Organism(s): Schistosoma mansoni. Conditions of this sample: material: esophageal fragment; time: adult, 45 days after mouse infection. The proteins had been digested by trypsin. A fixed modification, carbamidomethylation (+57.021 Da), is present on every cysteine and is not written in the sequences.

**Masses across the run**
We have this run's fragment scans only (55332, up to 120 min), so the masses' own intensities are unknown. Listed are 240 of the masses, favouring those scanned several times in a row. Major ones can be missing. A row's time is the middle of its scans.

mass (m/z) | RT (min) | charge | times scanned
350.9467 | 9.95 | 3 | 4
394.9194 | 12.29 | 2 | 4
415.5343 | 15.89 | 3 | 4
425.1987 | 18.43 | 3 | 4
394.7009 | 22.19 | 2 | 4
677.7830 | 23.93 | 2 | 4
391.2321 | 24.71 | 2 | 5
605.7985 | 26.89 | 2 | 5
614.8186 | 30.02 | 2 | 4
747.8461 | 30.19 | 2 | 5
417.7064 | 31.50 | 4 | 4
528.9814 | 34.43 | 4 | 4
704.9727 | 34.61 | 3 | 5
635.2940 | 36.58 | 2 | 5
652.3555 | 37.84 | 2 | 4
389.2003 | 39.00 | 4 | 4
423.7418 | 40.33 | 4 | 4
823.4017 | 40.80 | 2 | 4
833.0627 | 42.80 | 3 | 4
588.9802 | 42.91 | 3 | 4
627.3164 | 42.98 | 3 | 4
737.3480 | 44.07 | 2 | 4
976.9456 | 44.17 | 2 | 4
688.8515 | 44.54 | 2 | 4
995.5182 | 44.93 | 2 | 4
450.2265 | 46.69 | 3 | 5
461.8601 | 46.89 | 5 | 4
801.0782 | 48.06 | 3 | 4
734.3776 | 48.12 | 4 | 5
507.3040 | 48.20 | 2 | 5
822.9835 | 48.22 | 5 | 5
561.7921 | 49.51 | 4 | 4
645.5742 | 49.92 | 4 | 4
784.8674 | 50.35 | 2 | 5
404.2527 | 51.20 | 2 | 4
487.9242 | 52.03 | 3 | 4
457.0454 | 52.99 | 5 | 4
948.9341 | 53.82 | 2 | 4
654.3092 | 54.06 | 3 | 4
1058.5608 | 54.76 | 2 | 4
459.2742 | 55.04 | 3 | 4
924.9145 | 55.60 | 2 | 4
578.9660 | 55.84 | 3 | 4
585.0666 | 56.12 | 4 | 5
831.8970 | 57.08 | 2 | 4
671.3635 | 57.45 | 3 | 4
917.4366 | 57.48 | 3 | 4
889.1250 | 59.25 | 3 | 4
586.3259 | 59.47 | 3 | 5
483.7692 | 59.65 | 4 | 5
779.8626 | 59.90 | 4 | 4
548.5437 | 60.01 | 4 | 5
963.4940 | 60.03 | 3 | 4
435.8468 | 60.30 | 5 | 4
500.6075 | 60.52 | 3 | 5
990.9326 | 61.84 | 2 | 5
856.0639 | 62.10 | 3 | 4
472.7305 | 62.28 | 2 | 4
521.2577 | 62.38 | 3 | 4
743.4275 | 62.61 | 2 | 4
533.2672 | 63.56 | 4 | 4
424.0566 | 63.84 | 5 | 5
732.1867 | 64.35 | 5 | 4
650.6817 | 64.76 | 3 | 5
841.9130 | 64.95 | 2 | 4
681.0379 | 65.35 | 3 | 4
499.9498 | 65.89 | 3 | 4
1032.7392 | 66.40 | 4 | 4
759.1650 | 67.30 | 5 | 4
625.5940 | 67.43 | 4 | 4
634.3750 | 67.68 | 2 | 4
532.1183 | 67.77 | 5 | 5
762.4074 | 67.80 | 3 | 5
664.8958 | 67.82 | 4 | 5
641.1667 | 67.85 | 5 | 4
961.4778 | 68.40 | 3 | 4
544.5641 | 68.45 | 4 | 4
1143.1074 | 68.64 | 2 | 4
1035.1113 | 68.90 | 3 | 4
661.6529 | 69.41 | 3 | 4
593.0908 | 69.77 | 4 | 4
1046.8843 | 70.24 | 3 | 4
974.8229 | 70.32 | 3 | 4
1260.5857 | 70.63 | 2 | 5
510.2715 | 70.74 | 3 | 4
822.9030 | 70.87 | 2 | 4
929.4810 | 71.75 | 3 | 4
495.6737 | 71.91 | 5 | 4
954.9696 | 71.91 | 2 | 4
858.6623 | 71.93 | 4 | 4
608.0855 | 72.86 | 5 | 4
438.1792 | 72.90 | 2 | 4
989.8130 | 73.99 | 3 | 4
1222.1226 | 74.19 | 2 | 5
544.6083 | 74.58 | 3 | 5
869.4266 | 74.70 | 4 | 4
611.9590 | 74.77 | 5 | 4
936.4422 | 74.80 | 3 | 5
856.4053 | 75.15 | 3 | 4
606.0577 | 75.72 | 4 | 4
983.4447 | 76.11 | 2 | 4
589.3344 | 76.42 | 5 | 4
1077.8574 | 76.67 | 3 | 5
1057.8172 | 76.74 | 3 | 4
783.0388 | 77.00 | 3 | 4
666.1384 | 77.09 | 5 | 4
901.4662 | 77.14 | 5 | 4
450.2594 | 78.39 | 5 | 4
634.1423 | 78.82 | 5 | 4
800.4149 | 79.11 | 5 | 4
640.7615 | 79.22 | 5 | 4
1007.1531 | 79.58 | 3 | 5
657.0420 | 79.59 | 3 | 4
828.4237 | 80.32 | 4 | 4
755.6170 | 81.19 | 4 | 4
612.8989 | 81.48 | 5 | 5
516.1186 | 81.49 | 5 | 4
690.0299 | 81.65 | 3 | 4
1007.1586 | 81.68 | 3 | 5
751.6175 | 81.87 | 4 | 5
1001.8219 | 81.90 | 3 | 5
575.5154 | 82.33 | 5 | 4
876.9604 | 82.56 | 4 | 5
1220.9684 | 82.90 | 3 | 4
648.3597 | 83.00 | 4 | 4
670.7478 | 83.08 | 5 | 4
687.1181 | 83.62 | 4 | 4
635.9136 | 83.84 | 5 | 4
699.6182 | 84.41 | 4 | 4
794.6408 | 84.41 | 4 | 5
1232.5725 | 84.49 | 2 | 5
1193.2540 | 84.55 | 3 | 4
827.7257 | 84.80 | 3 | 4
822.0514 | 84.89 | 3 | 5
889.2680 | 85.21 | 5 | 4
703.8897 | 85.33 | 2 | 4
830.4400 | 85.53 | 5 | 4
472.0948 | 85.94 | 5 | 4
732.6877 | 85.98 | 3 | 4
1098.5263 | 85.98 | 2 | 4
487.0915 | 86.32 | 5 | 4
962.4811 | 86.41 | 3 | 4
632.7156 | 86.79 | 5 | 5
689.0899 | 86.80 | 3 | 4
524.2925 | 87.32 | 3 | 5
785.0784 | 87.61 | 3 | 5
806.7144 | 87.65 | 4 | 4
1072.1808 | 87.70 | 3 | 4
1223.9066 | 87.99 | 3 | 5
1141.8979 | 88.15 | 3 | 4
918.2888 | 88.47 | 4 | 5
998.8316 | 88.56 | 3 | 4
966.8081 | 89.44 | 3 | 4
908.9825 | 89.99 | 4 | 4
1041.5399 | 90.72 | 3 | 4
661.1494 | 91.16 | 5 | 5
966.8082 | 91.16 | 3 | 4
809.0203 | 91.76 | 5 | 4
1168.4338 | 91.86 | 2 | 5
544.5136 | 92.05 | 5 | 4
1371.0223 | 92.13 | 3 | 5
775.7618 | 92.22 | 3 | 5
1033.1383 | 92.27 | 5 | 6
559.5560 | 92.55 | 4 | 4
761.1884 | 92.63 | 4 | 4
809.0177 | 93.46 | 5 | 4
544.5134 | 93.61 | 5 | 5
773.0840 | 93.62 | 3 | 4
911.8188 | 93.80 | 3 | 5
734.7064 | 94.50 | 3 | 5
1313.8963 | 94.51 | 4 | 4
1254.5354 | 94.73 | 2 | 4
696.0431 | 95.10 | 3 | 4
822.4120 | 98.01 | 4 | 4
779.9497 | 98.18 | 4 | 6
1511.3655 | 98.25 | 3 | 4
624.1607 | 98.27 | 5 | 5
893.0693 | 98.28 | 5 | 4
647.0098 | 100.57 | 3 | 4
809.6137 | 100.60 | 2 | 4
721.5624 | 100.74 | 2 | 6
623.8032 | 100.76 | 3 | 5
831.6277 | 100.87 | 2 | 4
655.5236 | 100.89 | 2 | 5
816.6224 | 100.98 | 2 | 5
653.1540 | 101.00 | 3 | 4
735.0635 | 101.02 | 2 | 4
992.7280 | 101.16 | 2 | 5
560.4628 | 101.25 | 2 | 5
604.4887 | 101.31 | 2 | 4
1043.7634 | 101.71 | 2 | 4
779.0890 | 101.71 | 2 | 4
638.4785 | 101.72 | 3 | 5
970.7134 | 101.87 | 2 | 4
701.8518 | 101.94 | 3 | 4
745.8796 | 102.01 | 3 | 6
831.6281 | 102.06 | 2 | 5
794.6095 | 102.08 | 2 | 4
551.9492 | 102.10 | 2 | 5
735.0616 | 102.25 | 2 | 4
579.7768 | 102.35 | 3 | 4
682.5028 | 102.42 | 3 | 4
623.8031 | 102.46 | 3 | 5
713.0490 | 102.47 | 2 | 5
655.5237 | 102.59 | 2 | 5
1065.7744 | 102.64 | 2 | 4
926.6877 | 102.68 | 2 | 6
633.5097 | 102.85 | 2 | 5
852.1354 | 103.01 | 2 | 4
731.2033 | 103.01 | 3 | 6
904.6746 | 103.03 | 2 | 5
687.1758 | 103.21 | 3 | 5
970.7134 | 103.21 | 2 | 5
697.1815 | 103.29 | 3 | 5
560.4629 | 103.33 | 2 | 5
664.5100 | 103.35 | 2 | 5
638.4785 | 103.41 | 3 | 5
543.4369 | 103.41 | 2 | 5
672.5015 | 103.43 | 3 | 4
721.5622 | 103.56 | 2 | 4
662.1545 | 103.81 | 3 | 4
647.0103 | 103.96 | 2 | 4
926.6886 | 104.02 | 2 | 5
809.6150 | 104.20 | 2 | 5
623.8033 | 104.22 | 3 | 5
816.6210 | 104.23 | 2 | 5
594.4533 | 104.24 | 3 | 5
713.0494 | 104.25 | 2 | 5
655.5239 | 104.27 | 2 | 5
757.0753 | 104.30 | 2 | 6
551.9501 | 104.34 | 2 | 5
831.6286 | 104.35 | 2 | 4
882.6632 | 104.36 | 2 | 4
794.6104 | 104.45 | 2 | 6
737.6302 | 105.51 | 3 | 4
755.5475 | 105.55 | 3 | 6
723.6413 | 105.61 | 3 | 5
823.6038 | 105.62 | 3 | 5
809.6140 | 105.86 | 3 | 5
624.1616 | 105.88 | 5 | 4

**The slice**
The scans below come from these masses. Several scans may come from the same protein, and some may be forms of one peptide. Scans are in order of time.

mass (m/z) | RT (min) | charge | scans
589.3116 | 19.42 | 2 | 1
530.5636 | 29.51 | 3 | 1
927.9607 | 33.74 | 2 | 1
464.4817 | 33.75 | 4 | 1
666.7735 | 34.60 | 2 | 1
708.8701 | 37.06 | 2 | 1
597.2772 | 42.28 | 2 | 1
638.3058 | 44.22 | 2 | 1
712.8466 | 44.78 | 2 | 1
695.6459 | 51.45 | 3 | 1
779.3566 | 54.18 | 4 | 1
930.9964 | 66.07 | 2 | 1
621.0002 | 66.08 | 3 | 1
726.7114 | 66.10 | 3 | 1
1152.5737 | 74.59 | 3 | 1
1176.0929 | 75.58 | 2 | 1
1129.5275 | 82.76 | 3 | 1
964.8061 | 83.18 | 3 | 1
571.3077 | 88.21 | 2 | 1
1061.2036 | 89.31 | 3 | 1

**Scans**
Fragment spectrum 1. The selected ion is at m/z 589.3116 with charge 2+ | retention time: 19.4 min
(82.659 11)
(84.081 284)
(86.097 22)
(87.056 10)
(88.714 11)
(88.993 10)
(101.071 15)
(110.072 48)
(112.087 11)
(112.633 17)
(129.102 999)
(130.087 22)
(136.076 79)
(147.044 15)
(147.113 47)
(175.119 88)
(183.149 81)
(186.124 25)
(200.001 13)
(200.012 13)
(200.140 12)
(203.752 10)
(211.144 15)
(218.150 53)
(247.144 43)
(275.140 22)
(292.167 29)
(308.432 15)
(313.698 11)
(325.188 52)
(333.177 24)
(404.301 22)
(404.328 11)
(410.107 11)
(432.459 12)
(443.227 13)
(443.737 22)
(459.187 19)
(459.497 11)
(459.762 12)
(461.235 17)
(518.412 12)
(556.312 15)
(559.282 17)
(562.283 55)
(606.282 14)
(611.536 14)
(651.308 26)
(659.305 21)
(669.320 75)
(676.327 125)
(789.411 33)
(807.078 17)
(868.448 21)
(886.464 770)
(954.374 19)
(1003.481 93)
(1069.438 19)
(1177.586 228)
Ranking: {"YKPINTQDAK": "90%"}
Source protein: Multifunctional fusion protein (A0A3Q0KGZ5)
Fragment annotation:
147.11  y1
218.15  y2
333.18  y3
461.24  y4
562.28  y5
676.33  y6
789.41  y7
886.46  y8
443.74  y8^2
292.17  b2
129.10  y1-H2O
130.09  y1-NH3
200.14  y2-H2O
443.23  y4-H2O
659.31  y6-NH3
868.45  y8-H2O
275.14  b2-NH3
325.19  int. PIN
459.19  int. NTQD
669.32  int. PINTQD
84.08  immonium K-NH3
86.10  immonium L/I
87.06  immonium N
101.07  immonium Q
136.08  immonium Y

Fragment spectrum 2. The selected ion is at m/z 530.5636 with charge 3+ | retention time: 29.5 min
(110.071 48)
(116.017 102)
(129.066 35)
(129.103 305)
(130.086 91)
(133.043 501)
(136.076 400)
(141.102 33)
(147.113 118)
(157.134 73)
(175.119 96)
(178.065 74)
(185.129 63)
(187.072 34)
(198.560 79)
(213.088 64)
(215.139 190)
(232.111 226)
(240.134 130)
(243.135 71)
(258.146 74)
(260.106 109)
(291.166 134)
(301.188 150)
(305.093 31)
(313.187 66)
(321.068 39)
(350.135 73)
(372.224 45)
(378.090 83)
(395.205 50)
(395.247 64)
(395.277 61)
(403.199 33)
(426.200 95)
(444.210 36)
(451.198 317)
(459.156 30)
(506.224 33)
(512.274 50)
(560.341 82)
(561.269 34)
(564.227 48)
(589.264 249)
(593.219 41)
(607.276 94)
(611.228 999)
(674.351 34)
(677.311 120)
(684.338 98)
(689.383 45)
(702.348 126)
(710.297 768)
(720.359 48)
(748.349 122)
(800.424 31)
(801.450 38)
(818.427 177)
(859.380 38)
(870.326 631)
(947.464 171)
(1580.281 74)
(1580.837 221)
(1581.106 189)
Ranking: {"EKGEYLCVCCGSK": "99%"}
Source protein: Peptide-methionine (R)-S-oxide reductase (A0A3Q0KSP6)
Fragment annotation:
147.11  y1
291.17  y3
451.20  y4
611.23  y5
710.30  y6
870.33  y7
258.15  b2
444.21  b4
607.28  b5
720.36  b6
129.10  y1-H2O
130.09  y1-NH3
593.22  y5-H2O
240.13  b2-H2O
426.20  b4-H2O
589.26  b5-H2O
702.35  b6-H2O
187.07  int. GE
232.11  int. CV-CO
260.11  int. CV
305.09  int. CGS
321.07  int. CC
350.14  int. GEY
378.09  int. CCG
133.04  immonium C(cam)
136.08  immonium Y

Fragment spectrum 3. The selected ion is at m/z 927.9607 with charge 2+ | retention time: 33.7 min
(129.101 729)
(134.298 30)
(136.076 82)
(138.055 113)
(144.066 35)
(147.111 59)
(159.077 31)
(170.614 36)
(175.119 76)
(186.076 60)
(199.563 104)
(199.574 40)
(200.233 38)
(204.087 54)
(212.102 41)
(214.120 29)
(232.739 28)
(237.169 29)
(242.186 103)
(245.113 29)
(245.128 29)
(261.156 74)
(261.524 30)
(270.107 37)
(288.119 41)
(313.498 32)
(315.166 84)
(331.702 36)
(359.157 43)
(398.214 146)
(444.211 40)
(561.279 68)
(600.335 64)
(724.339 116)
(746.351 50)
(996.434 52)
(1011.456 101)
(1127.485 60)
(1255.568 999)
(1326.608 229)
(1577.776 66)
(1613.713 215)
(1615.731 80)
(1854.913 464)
Ranking: {"LKGTEAPFTGEYYHNK": "90%"}
Source protein: Peptide-methionine (R)-S-oxide reductase (A0A3Q0KSP6)
Fragment annotation:
147.11  y1
261.16  y2
398.21  y3
561.28  y4
724.34  y5
1011.46  y8
1255.57  y10
1326.61  y11
1613.71  y14
242.19  b2
600.34  b6
129.10  y1-H2O
159.08  int. GT
245.13  int. PF
270.11  int. GTE-H2O
288.12  int. GTE
359.16  int. GTEA
136.08  immonium Y

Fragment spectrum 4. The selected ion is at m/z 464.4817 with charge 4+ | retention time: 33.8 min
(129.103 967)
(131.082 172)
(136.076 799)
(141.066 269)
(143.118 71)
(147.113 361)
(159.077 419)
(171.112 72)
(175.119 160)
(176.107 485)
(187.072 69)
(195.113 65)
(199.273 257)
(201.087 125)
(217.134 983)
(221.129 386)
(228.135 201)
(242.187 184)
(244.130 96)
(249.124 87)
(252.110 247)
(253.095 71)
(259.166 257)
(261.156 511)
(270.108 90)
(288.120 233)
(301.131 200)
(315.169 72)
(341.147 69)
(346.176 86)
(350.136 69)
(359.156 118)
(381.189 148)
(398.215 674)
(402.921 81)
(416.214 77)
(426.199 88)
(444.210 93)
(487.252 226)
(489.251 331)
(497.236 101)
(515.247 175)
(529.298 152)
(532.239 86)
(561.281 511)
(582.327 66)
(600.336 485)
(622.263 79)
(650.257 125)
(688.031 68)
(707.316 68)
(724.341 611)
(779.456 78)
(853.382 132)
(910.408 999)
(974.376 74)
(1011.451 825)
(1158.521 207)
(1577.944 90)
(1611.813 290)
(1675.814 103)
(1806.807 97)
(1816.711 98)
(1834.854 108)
The same neutral mass as scan 3, at another charge and at about the same time. The peaks in common include scan 3's b2, b6, y1, y2, y3, y4, y5 and y8.
Ranking: {"LKGTEAPFTGEYYHNK": "99%"}
Source protein: Peptide-methionine (R)-S-oxide reductase (A0A3Q0KSP6)
Fragment annotation:
147.11  y1
261.16  y2
131.08  y2^2
398.22  y3
561.28  y4
724.34  y5
853.38  y6
910.41  y7
1011.45  y8
1158.52  y9
242.19  b2
529.30  b5
600.34  b6
129.10  y1-H2O
244.13  y2-NH3
381.19  y3-NH3
707.32  y5-NH3
582.33  b6-H2O
141.07  int. GT-H2O
159.08  int. GT
187.07  int. GE
201.09  int. EA
221.13  int. FT-CO
249.12  int. FT
252.11  int. HN
270.11  int. GTE-H2O
288.12  int. GTE
301.13  int. YH
346.18  int. PFT
350.14  int. GEY
359.16  int. GTEA
416.21  int. KGTE
532.24  int. PFTGE
136.08  immonium Y

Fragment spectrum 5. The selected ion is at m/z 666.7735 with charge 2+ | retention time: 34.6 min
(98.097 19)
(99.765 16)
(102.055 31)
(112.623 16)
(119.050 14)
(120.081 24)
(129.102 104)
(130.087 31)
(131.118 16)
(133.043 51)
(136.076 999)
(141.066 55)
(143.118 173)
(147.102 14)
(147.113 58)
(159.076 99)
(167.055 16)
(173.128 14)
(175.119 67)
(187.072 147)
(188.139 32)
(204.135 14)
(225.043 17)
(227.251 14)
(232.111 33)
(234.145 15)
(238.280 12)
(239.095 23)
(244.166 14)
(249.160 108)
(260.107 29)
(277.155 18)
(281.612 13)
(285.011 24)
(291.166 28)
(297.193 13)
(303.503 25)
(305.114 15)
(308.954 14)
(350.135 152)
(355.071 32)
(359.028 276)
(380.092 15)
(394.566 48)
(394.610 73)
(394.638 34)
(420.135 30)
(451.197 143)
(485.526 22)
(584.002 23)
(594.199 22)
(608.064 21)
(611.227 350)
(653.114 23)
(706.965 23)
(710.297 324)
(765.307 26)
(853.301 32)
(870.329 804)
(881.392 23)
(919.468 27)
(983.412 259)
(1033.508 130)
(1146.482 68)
Against scan 2, the neutral mass is about 257.14 Da lighter. Shared peaks include that scan's y1, y3, y4, y5, y6 and y7. Moved by the same mass: that scan's b4 to 187.07 (b2 here), b5 to 350.14 (b3 here).
Ranking: {"GEYLCVCCGSK": "99%"}
Source protein: Peptide-methionine (R)-S-oxide reductase (A0A3Q0KSP6)
Fragment annotation:
147.11  y1
234.15  y2
291.17  y3
451.20  y4
611.23  y5
710.30  y6
870.33  y7
983.41  y8
1146.48  y9
187.07  b2
350.14  b3
129.10  y1-H2O
130.09  y1-NH3
594.20  y5-NH3
853.30  y7-NH3
159.08  a2
232.11  int. CV-CO
249.16  int. YL-CO
260.11  int. CV
277.16  int. YL
420.14  int. CVC
102.06  immonium E
133.04  immonium C(cam)
136.08  immonium Y

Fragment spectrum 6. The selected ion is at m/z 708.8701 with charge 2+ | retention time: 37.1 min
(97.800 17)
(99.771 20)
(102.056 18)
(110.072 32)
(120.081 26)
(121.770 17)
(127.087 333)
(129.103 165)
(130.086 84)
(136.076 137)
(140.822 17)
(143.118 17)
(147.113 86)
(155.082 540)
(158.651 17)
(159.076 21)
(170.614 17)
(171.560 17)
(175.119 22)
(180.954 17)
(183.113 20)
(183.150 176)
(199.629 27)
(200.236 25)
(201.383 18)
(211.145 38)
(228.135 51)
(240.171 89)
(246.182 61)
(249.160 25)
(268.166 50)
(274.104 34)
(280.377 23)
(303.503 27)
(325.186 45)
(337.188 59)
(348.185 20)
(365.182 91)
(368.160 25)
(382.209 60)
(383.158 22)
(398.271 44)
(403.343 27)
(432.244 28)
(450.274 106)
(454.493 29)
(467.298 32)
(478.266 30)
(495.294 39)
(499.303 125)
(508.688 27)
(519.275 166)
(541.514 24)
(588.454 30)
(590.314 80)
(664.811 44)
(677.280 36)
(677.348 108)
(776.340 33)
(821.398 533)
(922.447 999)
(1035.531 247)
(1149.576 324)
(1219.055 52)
Ranking: {"GPINLTGSSASGEVK": "99%"}
Source protein: LLGL domain-containing protein (A0A5K4FEJ4)
Fragment annotation:
147.11  y1
246.18  y2
432.24  y4
519.28  y5
590.31  y6
677.35  y7
821.40  y9
922.45  y10
1035.53  y11
1149.58  y12
155.08  b2
268.17  b3
382.21  b4
495.29  b5
129.10  y1-H2O
130.09  y1-NH3
365.18  b4-NH3
478.27  b5-NH3
127.09  a2
240.17  a3
467.30  a5
159.08  int. TG
183.15  int. PI-CO
211.15  int. PI
228.14  int. IN
274.10  int. SGE
325.19  int. PIN
102.06  immonium E

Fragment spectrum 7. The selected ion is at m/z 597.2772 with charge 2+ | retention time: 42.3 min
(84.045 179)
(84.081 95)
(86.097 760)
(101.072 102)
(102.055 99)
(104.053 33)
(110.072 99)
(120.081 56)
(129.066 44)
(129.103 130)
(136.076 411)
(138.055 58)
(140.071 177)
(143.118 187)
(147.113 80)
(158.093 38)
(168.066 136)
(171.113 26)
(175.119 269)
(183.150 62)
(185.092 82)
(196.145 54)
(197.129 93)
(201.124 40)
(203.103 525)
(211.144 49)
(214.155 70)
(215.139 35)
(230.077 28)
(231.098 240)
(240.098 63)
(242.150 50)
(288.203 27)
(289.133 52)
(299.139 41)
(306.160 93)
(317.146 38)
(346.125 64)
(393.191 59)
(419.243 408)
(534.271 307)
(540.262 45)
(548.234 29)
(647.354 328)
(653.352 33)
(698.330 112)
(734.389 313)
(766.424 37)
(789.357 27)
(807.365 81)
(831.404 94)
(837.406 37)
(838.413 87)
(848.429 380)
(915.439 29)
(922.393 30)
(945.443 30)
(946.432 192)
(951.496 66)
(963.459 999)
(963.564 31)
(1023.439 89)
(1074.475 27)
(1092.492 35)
Ranking: {"TEDNSLDLMR": "99%"}
Source protein: Peptide-methionine (R)-S-oxide reductase (A0A3Q0KSP6)
Fragment annotation:
175.12  y1
306.16  y2
419.24  y3
534.27  y4
647.35  y5
734.39  y6
848.43  y7
963.46  y8
1092.49  y9
231.10  b2
346.13  b3
158.09  y1-NH3
289.13  y2-NH3
831.40  y7-NH3
945.44  y8-H2O
946.43  y8-NH3
203.10  a2
201.12  int. SL
230.08  int. DN
84.05  immonium E-H2O
86.10  immonium L/I
102.06  immonium E
104.05  immonium M

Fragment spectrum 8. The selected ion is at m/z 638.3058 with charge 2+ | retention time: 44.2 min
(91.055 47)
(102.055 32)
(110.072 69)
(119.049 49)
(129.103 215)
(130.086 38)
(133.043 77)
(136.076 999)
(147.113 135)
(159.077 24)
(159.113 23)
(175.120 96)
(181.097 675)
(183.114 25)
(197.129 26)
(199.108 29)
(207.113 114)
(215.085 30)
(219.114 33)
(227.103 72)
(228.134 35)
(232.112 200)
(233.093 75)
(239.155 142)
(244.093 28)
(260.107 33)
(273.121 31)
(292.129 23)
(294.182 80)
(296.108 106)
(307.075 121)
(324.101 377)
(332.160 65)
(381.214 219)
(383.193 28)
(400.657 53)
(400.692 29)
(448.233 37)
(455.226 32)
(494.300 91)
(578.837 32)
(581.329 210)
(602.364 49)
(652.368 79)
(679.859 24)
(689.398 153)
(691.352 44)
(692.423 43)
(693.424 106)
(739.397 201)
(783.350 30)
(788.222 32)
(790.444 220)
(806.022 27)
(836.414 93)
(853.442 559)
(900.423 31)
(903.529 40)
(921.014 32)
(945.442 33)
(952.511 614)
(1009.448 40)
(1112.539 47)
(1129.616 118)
Ranking: {"YCVNSASLSFK": "99%"}
Source protein: Peptide-methionine (R)-S-oxide reductase (A0A3Q0KSP6)
Fragment annotation:
147.11  y1
294.18  y2
381.21  y3
494.30  y4
581.33  y5
652.37  y6
739.40  y7
853.44  y8
952.51  y9
1112.54  y10
324.10  b2
129.10  y1-H2O
130.09  y1-NH3
836.41  y8-NH3
296.11  a2
159.08  int. SA
232.11  int. CV-CO
260.11  int. CV
273.12  int. NSA
133.04  immonium C(cam)
136.08  immonium Y

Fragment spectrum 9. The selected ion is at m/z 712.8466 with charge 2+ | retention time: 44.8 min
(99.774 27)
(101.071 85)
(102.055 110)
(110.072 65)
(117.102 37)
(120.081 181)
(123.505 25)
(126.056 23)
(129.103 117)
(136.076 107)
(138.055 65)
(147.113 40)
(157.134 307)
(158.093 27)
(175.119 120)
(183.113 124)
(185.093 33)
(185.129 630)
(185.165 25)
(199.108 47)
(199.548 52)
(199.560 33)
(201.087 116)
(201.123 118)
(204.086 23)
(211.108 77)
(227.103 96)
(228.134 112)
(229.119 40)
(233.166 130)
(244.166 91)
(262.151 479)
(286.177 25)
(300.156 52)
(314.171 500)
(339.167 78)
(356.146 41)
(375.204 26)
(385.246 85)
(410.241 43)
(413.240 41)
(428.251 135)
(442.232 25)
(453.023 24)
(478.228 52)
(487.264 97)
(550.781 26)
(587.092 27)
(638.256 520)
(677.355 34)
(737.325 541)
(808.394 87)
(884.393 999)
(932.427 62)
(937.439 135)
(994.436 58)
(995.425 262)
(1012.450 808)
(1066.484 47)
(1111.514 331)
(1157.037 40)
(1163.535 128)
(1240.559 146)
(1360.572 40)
Ranking: {"LAEVQFVCTDSR": "99%"}
Source protein: PRKCSH domain-containing protein (A0A5K4FBY8)
Fragment annotation:
175.12  y1
262.15  y2
478.23  y4
638.26  y5
737.33  y6
884.39  y7
1012.45  y8
1111.51  y9
1240.56  y10
185.13  b2
314.17  b3
413.24  b4
1163.54  b10
158.09  y1-NH3
994.44  y8-H2O
995.43  y8-NH3
157.13  a2
286.18  a3
385.25  a4
201.09  int. AE
201.12  int. EV-CO
211.11  int. EV-H2O
228.13  int. VQ
229.12  int. EV
300.16  int. AEV
375.20  int. VQF
101.07  immonium Q
102.06  immonium E
120.08  immonium F

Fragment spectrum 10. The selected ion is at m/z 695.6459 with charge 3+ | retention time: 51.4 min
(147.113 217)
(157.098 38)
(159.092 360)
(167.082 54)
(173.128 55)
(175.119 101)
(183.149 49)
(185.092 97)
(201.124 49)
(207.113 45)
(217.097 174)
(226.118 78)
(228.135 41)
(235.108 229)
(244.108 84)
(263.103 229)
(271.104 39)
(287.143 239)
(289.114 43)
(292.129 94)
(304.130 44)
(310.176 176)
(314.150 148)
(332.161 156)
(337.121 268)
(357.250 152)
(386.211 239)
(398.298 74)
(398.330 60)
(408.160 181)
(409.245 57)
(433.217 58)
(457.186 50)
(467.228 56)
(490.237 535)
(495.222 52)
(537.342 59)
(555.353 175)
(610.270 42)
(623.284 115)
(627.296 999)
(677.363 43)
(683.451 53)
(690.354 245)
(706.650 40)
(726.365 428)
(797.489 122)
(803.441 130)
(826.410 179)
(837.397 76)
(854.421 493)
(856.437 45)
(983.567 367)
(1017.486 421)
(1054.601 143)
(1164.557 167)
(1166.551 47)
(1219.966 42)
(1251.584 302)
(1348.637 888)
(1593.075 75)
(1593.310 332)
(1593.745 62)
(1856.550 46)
Ranking: {"FDSGSGWPSFYQVHGSNGR": "99%"}
Source protein: Peptide-methionine (R)-S-oxide reductase (A0A3Q0KSP6)
Fragment annotation:
175.12  y1
433.22  y4
490.24  y5
627.30  y6
314.15  y6^2
726.37  y7
854.42  y8
1017.49  y9
1164.56  y10
1251.58  y11
1348.64  y12
263.10  b2
610.27  y6-NH3
837.40  y8-NH3
235.11  a2
157.10  int. PS-CO
167.08  int. PS-H2O
185.09  int. PS
228.14  int. QV
244.11  int. GW
289.11  int. SGSG
292.13  int. YQ
332.16  int. PSF
495.22  int. PSFY
623.28  int. PSFYQ
159.09  immonium W

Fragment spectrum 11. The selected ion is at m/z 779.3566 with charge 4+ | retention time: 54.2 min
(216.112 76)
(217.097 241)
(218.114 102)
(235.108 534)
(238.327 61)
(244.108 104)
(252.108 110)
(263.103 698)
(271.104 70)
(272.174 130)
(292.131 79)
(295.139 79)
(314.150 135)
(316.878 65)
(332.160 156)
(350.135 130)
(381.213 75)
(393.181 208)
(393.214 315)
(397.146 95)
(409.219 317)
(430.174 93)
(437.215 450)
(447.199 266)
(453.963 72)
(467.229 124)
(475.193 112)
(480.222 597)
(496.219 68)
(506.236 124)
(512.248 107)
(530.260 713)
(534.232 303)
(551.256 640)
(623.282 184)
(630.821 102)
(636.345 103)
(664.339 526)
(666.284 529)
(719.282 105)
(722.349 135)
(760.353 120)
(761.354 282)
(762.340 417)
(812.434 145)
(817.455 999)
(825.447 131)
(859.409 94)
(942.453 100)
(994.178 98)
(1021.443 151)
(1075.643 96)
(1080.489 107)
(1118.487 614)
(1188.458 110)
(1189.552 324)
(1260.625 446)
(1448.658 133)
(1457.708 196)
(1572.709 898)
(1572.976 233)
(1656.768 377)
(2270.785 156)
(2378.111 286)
Relative to scan 10, this peptide measures about 1029.48 Da heavier. Recurring here: scan 10's b2. Moved by the same mass: scan 10's y6 to 1656.77 (y15 here), y12 to 2378.11 (y21 here).
Ranking: {"FDSGSGWPSFYQVHGSN(+0.98)GRDDSQTNVIR": "90%"}
Source protein: Peptide-methionine (R)-S-oxide reductase (A0A3Q0KSP6)
Fragment annotation:
817.46  y7
1260.63  y11
630.82  y11^2
760.35  y14^2
1656.77  y15
942.45  y17^2
2378.11  y21
1189.55  y21^2
263.10  b2
350.14  b3
719.28  b7-H2O
235.11  a2
314.15  int. PSF-H2O
332.16  int. PSF
397.15  int. HGSN(+0.98)
623.28  int. PSFYQ
722.35  int. PSFYQV

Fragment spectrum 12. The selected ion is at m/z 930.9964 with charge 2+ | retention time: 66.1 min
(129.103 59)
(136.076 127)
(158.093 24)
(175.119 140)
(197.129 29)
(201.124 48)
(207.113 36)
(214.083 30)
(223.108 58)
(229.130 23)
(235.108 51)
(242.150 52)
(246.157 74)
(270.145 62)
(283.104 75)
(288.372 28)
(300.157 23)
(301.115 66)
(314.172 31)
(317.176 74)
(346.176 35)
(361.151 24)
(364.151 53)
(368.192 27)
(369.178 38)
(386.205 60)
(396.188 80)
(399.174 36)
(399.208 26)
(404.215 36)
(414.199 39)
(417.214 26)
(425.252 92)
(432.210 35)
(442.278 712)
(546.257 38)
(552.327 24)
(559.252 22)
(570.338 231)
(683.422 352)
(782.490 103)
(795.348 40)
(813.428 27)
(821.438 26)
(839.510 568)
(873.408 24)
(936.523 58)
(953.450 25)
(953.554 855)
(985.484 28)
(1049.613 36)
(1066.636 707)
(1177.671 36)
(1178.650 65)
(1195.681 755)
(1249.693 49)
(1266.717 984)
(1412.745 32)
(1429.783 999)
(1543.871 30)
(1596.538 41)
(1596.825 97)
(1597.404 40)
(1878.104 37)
Ranking: {"GSSSLYAELNGVLQPVAR": "99%"}
Source protein: Translocon-associated protein subunit delta (G4VHM6)
Fragment annotation:
175.12  y1
246.16  y2
442.28  y4
570.34  y5
683.42  y6
782.49  y7
839.51  y8
953.55  y9
1066.64  y10
1195.68  y11
1266.72  y12
1429.78  y13
432.21  b5
795.35  b8
158.09  y1-NH3
229.13  y2-NH3
425.25  y4-NH3
936.52  y9-NH3
1049.61  y10-NH3
1177.67  y11-H2O
1178.65  y11-NH3
1249.69  y12-NH3
1412.75  y13-NH3
214.08  b3-H2O
301.12  b4-H2O
414.20  b5-H2O
404.22  a5
197.13  int. PV
201.12  int. SL
207.11  int. YA-CO
235.11  int. YA
242.15  int. LQ
314.17  int. AEL
364.15  int. YAE
136.08  immonium Y

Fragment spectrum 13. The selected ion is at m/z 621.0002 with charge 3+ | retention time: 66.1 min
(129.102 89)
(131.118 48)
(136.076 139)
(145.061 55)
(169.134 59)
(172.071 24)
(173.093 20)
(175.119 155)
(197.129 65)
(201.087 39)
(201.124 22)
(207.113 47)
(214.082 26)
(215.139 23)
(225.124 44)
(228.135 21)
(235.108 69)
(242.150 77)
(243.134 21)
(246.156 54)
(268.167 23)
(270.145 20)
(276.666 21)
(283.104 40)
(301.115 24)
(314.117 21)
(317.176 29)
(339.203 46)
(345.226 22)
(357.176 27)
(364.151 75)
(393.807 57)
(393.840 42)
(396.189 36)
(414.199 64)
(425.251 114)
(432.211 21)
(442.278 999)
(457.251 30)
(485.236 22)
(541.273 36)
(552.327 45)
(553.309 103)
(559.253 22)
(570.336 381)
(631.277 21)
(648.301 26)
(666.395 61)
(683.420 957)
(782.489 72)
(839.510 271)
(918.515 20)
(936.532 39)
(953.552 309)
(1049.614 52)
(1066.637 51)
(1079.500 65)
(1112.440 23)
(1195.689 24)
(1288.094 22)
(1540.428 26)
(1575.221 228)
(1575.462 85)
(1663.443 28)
The same neutral mass as scan 12, at another charge and at about the same time. The peaks in common include that scan's y4, y5, y6, y7, y8, y9, y10 and y11.
Ranking: {"GSSSLYAELNGVLQPVAR": "99%"}
Source protein: Translocon-associated protein subunit delta (G4VHM6)
Fragment annotation:
175.12  y1
246.16  y2
345.23  y3
442.28  y4
570.34  y5
683.42  y6
782.49  y7
839.51  y8
953.55  y9
1066.64  y10
1195.69  y11
145.06  b2
432.21  b5
1079.50  b11
425.25  y4-NH3
553.31  y5-NH3
666.40  y6-NH3
936.53  y9-NH3
1049.61  y10-NH3
214.08  b3-H2O
301.12  b4-H2O
414.20  b5-H2O
648.30  b7-H2O
169.13  int. PV-CO
172.07  int. NG
173.09  int. AE-CO
197.13  int. PV
201.09  int. AE
201.12  int. SL
207.11  int. YA-CO
215.14  int. EL-CO
225.12  int. EL-H2O
228.14  int. LN
235.11  int. YA
242.15  int. LQ
243.13  int. EL
268.17  int. PVA
339.20  int. LQP
357.18  int. ELN
364.15  int. YAE
136.08  immonium Y

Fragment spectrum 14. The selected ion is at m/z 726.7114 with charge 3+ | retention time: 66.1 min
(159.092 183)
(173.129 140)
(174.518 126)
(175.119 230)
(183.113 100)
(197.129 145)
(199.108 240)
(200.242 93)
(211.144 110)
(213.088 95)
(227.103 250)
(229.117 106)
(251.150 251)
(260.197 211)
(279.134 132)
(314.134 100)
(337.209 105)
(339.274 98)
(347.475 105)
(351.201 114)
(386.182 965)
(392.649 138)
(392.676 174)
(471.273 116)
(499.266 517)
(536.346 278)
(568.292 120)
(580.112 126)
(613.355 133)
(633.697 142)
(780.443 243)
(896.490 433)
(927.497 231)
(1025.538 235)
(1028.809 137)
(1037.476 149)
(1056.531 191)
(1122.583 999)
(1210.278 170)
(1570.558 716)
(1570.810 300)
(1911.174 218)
Ranking: {"TFHILSVEEPESCIYLLK": "90%"}
Source protein: PRKCSH domain-containing protein (A0A5K4FBY8)
Fragment annotation:
260.20  y2
536.35  y4
896.49  y7
1025.54  y8
1122.58  y9
386.18  b3
499.27  b4
927.50  b8
1056.53  b9
780.44  b7-H2O
568.29  b10-H2O^2
471.27  a4
199.11  int. EP-CO
227.10  int. EP
229.12  int. VE
251.15  int. HI
314.13  int. PES

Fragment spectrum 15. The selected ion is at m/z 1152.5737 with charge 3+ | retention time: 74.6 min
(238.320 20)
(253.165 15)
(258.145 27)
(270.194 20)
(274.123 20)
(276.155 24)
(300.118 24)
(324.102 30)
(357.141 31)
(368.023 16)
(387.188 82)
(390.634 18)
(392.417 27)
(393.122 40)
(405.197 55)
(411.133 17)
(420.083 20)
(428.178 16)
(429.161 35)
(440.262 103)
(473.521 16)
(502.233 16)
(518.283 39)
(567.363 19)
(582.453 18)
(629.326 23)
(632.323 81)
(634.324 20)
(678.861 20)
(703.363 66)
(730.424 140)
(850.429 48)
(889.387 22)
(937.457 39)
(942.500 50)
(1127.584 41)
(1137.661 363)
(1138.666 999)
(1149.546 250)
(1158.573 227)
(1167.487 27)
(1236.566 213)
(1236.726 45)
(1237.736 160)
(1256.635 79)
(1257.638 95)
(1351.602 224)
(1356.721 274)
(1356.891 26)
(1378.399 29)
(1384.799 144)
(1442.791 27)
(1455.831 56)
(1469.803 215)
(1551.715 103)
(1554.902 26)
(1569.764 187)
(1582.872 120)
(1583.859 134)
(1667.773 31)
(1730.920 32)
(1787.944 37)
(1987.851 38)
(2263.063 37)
Ranking: none found
Some peaks fit a peptide that may have been co-isolated: TVTDTGFTLLEALDKMEPPAR [z=2] - y4 440.26, y10 1127.58, y11 1256.64, y15 1730.92, y16 1787.94

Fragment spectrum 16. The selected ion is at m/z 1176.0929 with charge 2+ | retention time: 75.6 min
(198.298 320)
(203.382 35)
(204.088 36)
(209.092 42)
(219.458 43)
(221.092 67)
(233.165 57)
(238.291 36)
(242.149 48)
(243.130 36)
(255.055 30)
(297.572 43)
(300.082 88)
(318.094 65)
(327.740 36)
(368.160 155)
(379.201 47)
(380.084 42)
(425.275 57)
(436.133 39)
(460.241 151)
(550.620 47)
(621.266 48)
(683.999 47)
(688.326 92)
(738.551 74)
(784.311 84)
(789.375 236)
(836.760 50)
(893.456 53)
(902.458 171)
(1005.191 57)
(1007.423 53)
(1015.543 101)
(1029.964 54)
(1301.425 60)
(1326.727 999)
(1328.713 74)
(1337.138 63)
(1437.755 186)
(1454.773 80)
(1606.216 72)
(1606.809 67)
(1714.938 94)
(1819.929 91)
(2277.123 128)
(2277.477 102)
Ranking: {"DDSVGYFIQPTILITNNPTDK": "99%"}
Source protein: Multifunctional fusion protein (A0A3Q0KGZ5)
Fragment annotation:
460.24  y4
688.33  y6
789.38  y7
902.46  y8
1015.54  y9
1326.73  y12
1454.77  y13
1714.94  y15
318.09  b3
784.31  b7
1437.76  y13-NH3
300.08  b3-H2O
221.09  int. GY
242.15  int. IQ
368.16  int. GYF
425.28  int. PTIL

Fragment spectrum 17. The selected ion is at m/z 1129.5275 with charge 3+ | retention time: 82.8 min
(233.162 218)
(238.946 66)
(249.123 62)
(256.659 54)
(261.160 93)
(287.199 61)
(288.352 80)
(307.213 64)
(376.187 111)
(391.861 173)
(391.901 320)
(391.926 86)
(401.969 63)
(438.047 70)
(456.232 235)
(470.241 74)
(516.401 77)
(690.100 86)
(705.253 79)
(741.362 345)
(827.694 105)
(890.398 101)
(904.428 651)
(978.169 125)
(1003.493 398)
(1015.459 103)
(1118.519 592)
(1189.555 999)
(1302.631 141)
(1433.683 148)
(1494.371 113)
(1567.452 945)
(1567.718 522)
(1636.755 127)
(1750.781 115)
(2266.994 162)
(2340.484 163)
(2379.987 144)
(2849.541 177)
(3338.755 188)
Ranking: {"FLDTFTSQPLVCDLNSDMIADVYGEVSGHR": "90%"}
Source protein: T-cell immunomodulatory protein (A0A3Q0KUC6)
Fragment annotation:
456.23  y4
741.36  y7
904.43  y8
1003.49  y9
1118.52  y10
1189.56  y11
1302.63  y12
1433.68  y13
261.16  b2
376.19  b3
233.16  a2
249.12  int. TF
470.24  int. PLVC

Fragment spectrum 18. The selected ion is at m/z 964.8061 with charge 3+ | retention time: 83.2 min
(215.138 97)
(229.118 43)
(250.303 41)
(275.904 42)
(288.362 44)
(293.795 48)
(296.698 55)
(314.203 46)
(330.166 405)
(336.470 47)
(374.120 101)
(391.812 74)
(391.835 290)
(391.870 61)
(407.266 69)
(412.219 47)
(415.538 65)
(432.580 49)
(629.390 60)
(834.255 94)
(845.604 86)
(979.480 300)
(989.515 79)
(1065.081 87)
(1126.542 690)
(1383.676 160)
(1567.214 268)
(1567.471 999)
Ranking: {"TLDLVDSTTDYALTGSIFAQDEEFIK": "60%"}
Source protein: Multifunctional fusion protein (A0A3Q0KGZ5), if the peptide is right
Fragment annotation:
407.27  y3
979.48  y8
1126.54  y9
1383.68  y12
215.14  b2
330.17  b3
374.12  int. DEE

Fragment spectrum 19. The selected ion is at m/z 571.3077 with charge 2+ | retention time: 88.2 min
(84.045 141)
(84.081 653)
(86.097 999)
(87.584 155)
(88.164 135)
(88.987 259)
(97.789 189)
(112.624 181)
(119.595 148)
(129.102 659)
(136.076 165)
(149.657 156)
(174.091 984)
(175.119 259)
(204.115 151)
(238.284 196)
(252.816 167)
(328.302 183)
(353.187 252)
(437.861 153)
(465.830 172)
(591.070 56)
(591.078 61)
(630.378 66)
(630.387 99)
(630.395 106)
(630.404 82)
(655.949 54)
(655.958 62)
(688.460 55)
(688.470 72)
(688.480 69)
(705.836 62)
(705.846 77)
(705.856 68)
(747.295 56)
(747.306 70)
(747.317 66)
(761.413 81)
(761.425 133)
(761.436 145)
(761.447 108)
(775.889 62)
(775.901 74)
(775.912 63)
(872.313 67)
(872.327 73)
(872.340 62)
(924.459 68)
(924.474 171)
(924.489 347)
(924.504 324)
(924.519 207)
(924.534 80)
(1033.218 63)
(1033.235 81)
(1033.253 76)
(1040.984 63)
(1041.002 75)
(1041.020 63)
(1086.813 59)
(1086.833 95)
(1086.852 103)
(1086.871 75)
Ranking: no reliable match

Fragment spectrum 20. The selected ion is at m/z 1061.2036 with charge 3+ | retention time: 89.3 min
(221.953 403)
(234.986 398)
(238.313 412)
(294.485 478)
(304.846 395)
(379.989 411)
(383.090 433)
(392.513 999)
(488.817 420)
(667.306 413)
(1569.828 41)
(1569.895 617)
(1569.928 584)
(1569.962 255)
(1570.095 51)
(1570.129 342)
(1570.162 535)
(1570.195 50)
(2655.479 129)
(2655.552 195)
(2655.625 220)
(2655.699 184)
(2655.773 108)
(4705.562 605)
Ranking: no peptide assigned

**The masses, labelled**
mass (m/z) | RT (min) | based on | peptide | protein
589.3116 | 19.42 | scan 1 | YKPINTQDAK | Multifunctional fusion protein (A0A3Q0KGZ5)
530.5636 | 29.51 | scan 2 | EKGEYLCVCCGSK | Peptide-methionine (R)-S-oxide reductase (A0A3Q0KSP6)
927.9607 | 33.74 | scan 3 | LKGTEAPFTGEYYHNK | Peptide-methionine (R)-S-oxide reductase (A0A3Q0KSP6)
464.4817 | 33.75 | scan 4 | LKGTEAPFTGEYYHNK | Peptide-methionine (R)-S-oxide reductase (A0A3Q0KSP6)
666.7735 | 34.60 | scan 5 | GEYLCVCCGSK | Peptide-methionine (R)-S-oxide reductase (A0A3Q0KSP6)
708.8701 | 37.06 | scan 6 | GPINLTGSSASGEVK | LLGL domain-containing protein (A0A5K4FEJ4)
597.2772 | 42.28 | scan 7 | TEDNSLDLMR | Peptide-methionine (R)-S-oxide reductase (A0A3Q0KSP6)
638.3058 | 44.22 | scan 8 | YCVNSASLSFK | Peptide-methionine (R)-S-oxide reductase (A0A3Q0KSP6)
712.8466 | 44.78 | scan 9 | LAEVQFVCTDSR | PRKCSH domain-containing protein (A0A5K4FBY8)
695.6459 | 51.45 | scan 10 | FDSGSGWPSFYQVHGSNGR | Peptide-methionine (R)-S-oxide reductase (A0A3Q0KSP6)
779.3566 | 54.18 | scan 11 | FDSGSGWPSFYQVHGSN(+0.98)GRDDSQTNVIR | Peptide-methionine (R)-S-oxide reductase (A0A3Q0KSP6)
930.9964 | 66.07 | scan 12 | GSSSLYAELNGVLQPVAR | Translocon-associated protein subunit delta (G4VHM6)
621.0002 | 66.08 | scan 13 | GSSSLYAELNGVLQPVAR | Translocon-associated protein subunit delta (G4VHM6)
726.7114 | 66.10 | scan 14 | TFHILSVEEPESCIYLLK | PRKCSH domain-containing protein (A0A5K4FBY8)
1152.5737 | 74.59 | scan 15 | unknown | -
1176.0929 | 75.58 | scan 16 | DDSVGYFIQPTILITNNPTDK | Multifunctional fusion protein (A0A3Q0KGZ5)
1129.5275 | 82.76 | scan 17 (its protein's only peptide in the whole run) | FLDTFTSQPLVCDLNSDMIADVYGEVSGHR | T-cell immunomodulatory protein (A0A3Q0KUC6) (rests on one peptide)
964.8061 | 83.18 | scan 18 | TLDLVDSTTDYALTGSIFAQDEEFIK (uncertain) | Multifunctional fusion protein (A0A3Q0KGZ5), if the peptide is right
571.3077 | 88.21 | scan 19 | unknown | -
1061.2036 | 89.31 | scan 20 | unknown | -

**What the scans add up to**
- Scans 1 and 16: 2 peptides of Multifunctional fusion protein (A0A3Q0KGZ5). These scans cover residues 182-191 and 420-440 of its 535 residues. Scan 18 may belong here too.
- Scans 2, 3, 4, 5, 7, 8, 10 and 11: 7 peptides of Peptide-methionine (R)-S-oxide reductase (A0A3Q0KSP6). These scans cover residues 41-69, 77-114 and 141-151 of its 154 residues.
- Scans 9 and 14: 2 peptides of PRKCSH domain-containing protein (A0A5K4FBY8). These scans cover residues 162-191 of its 655 residues.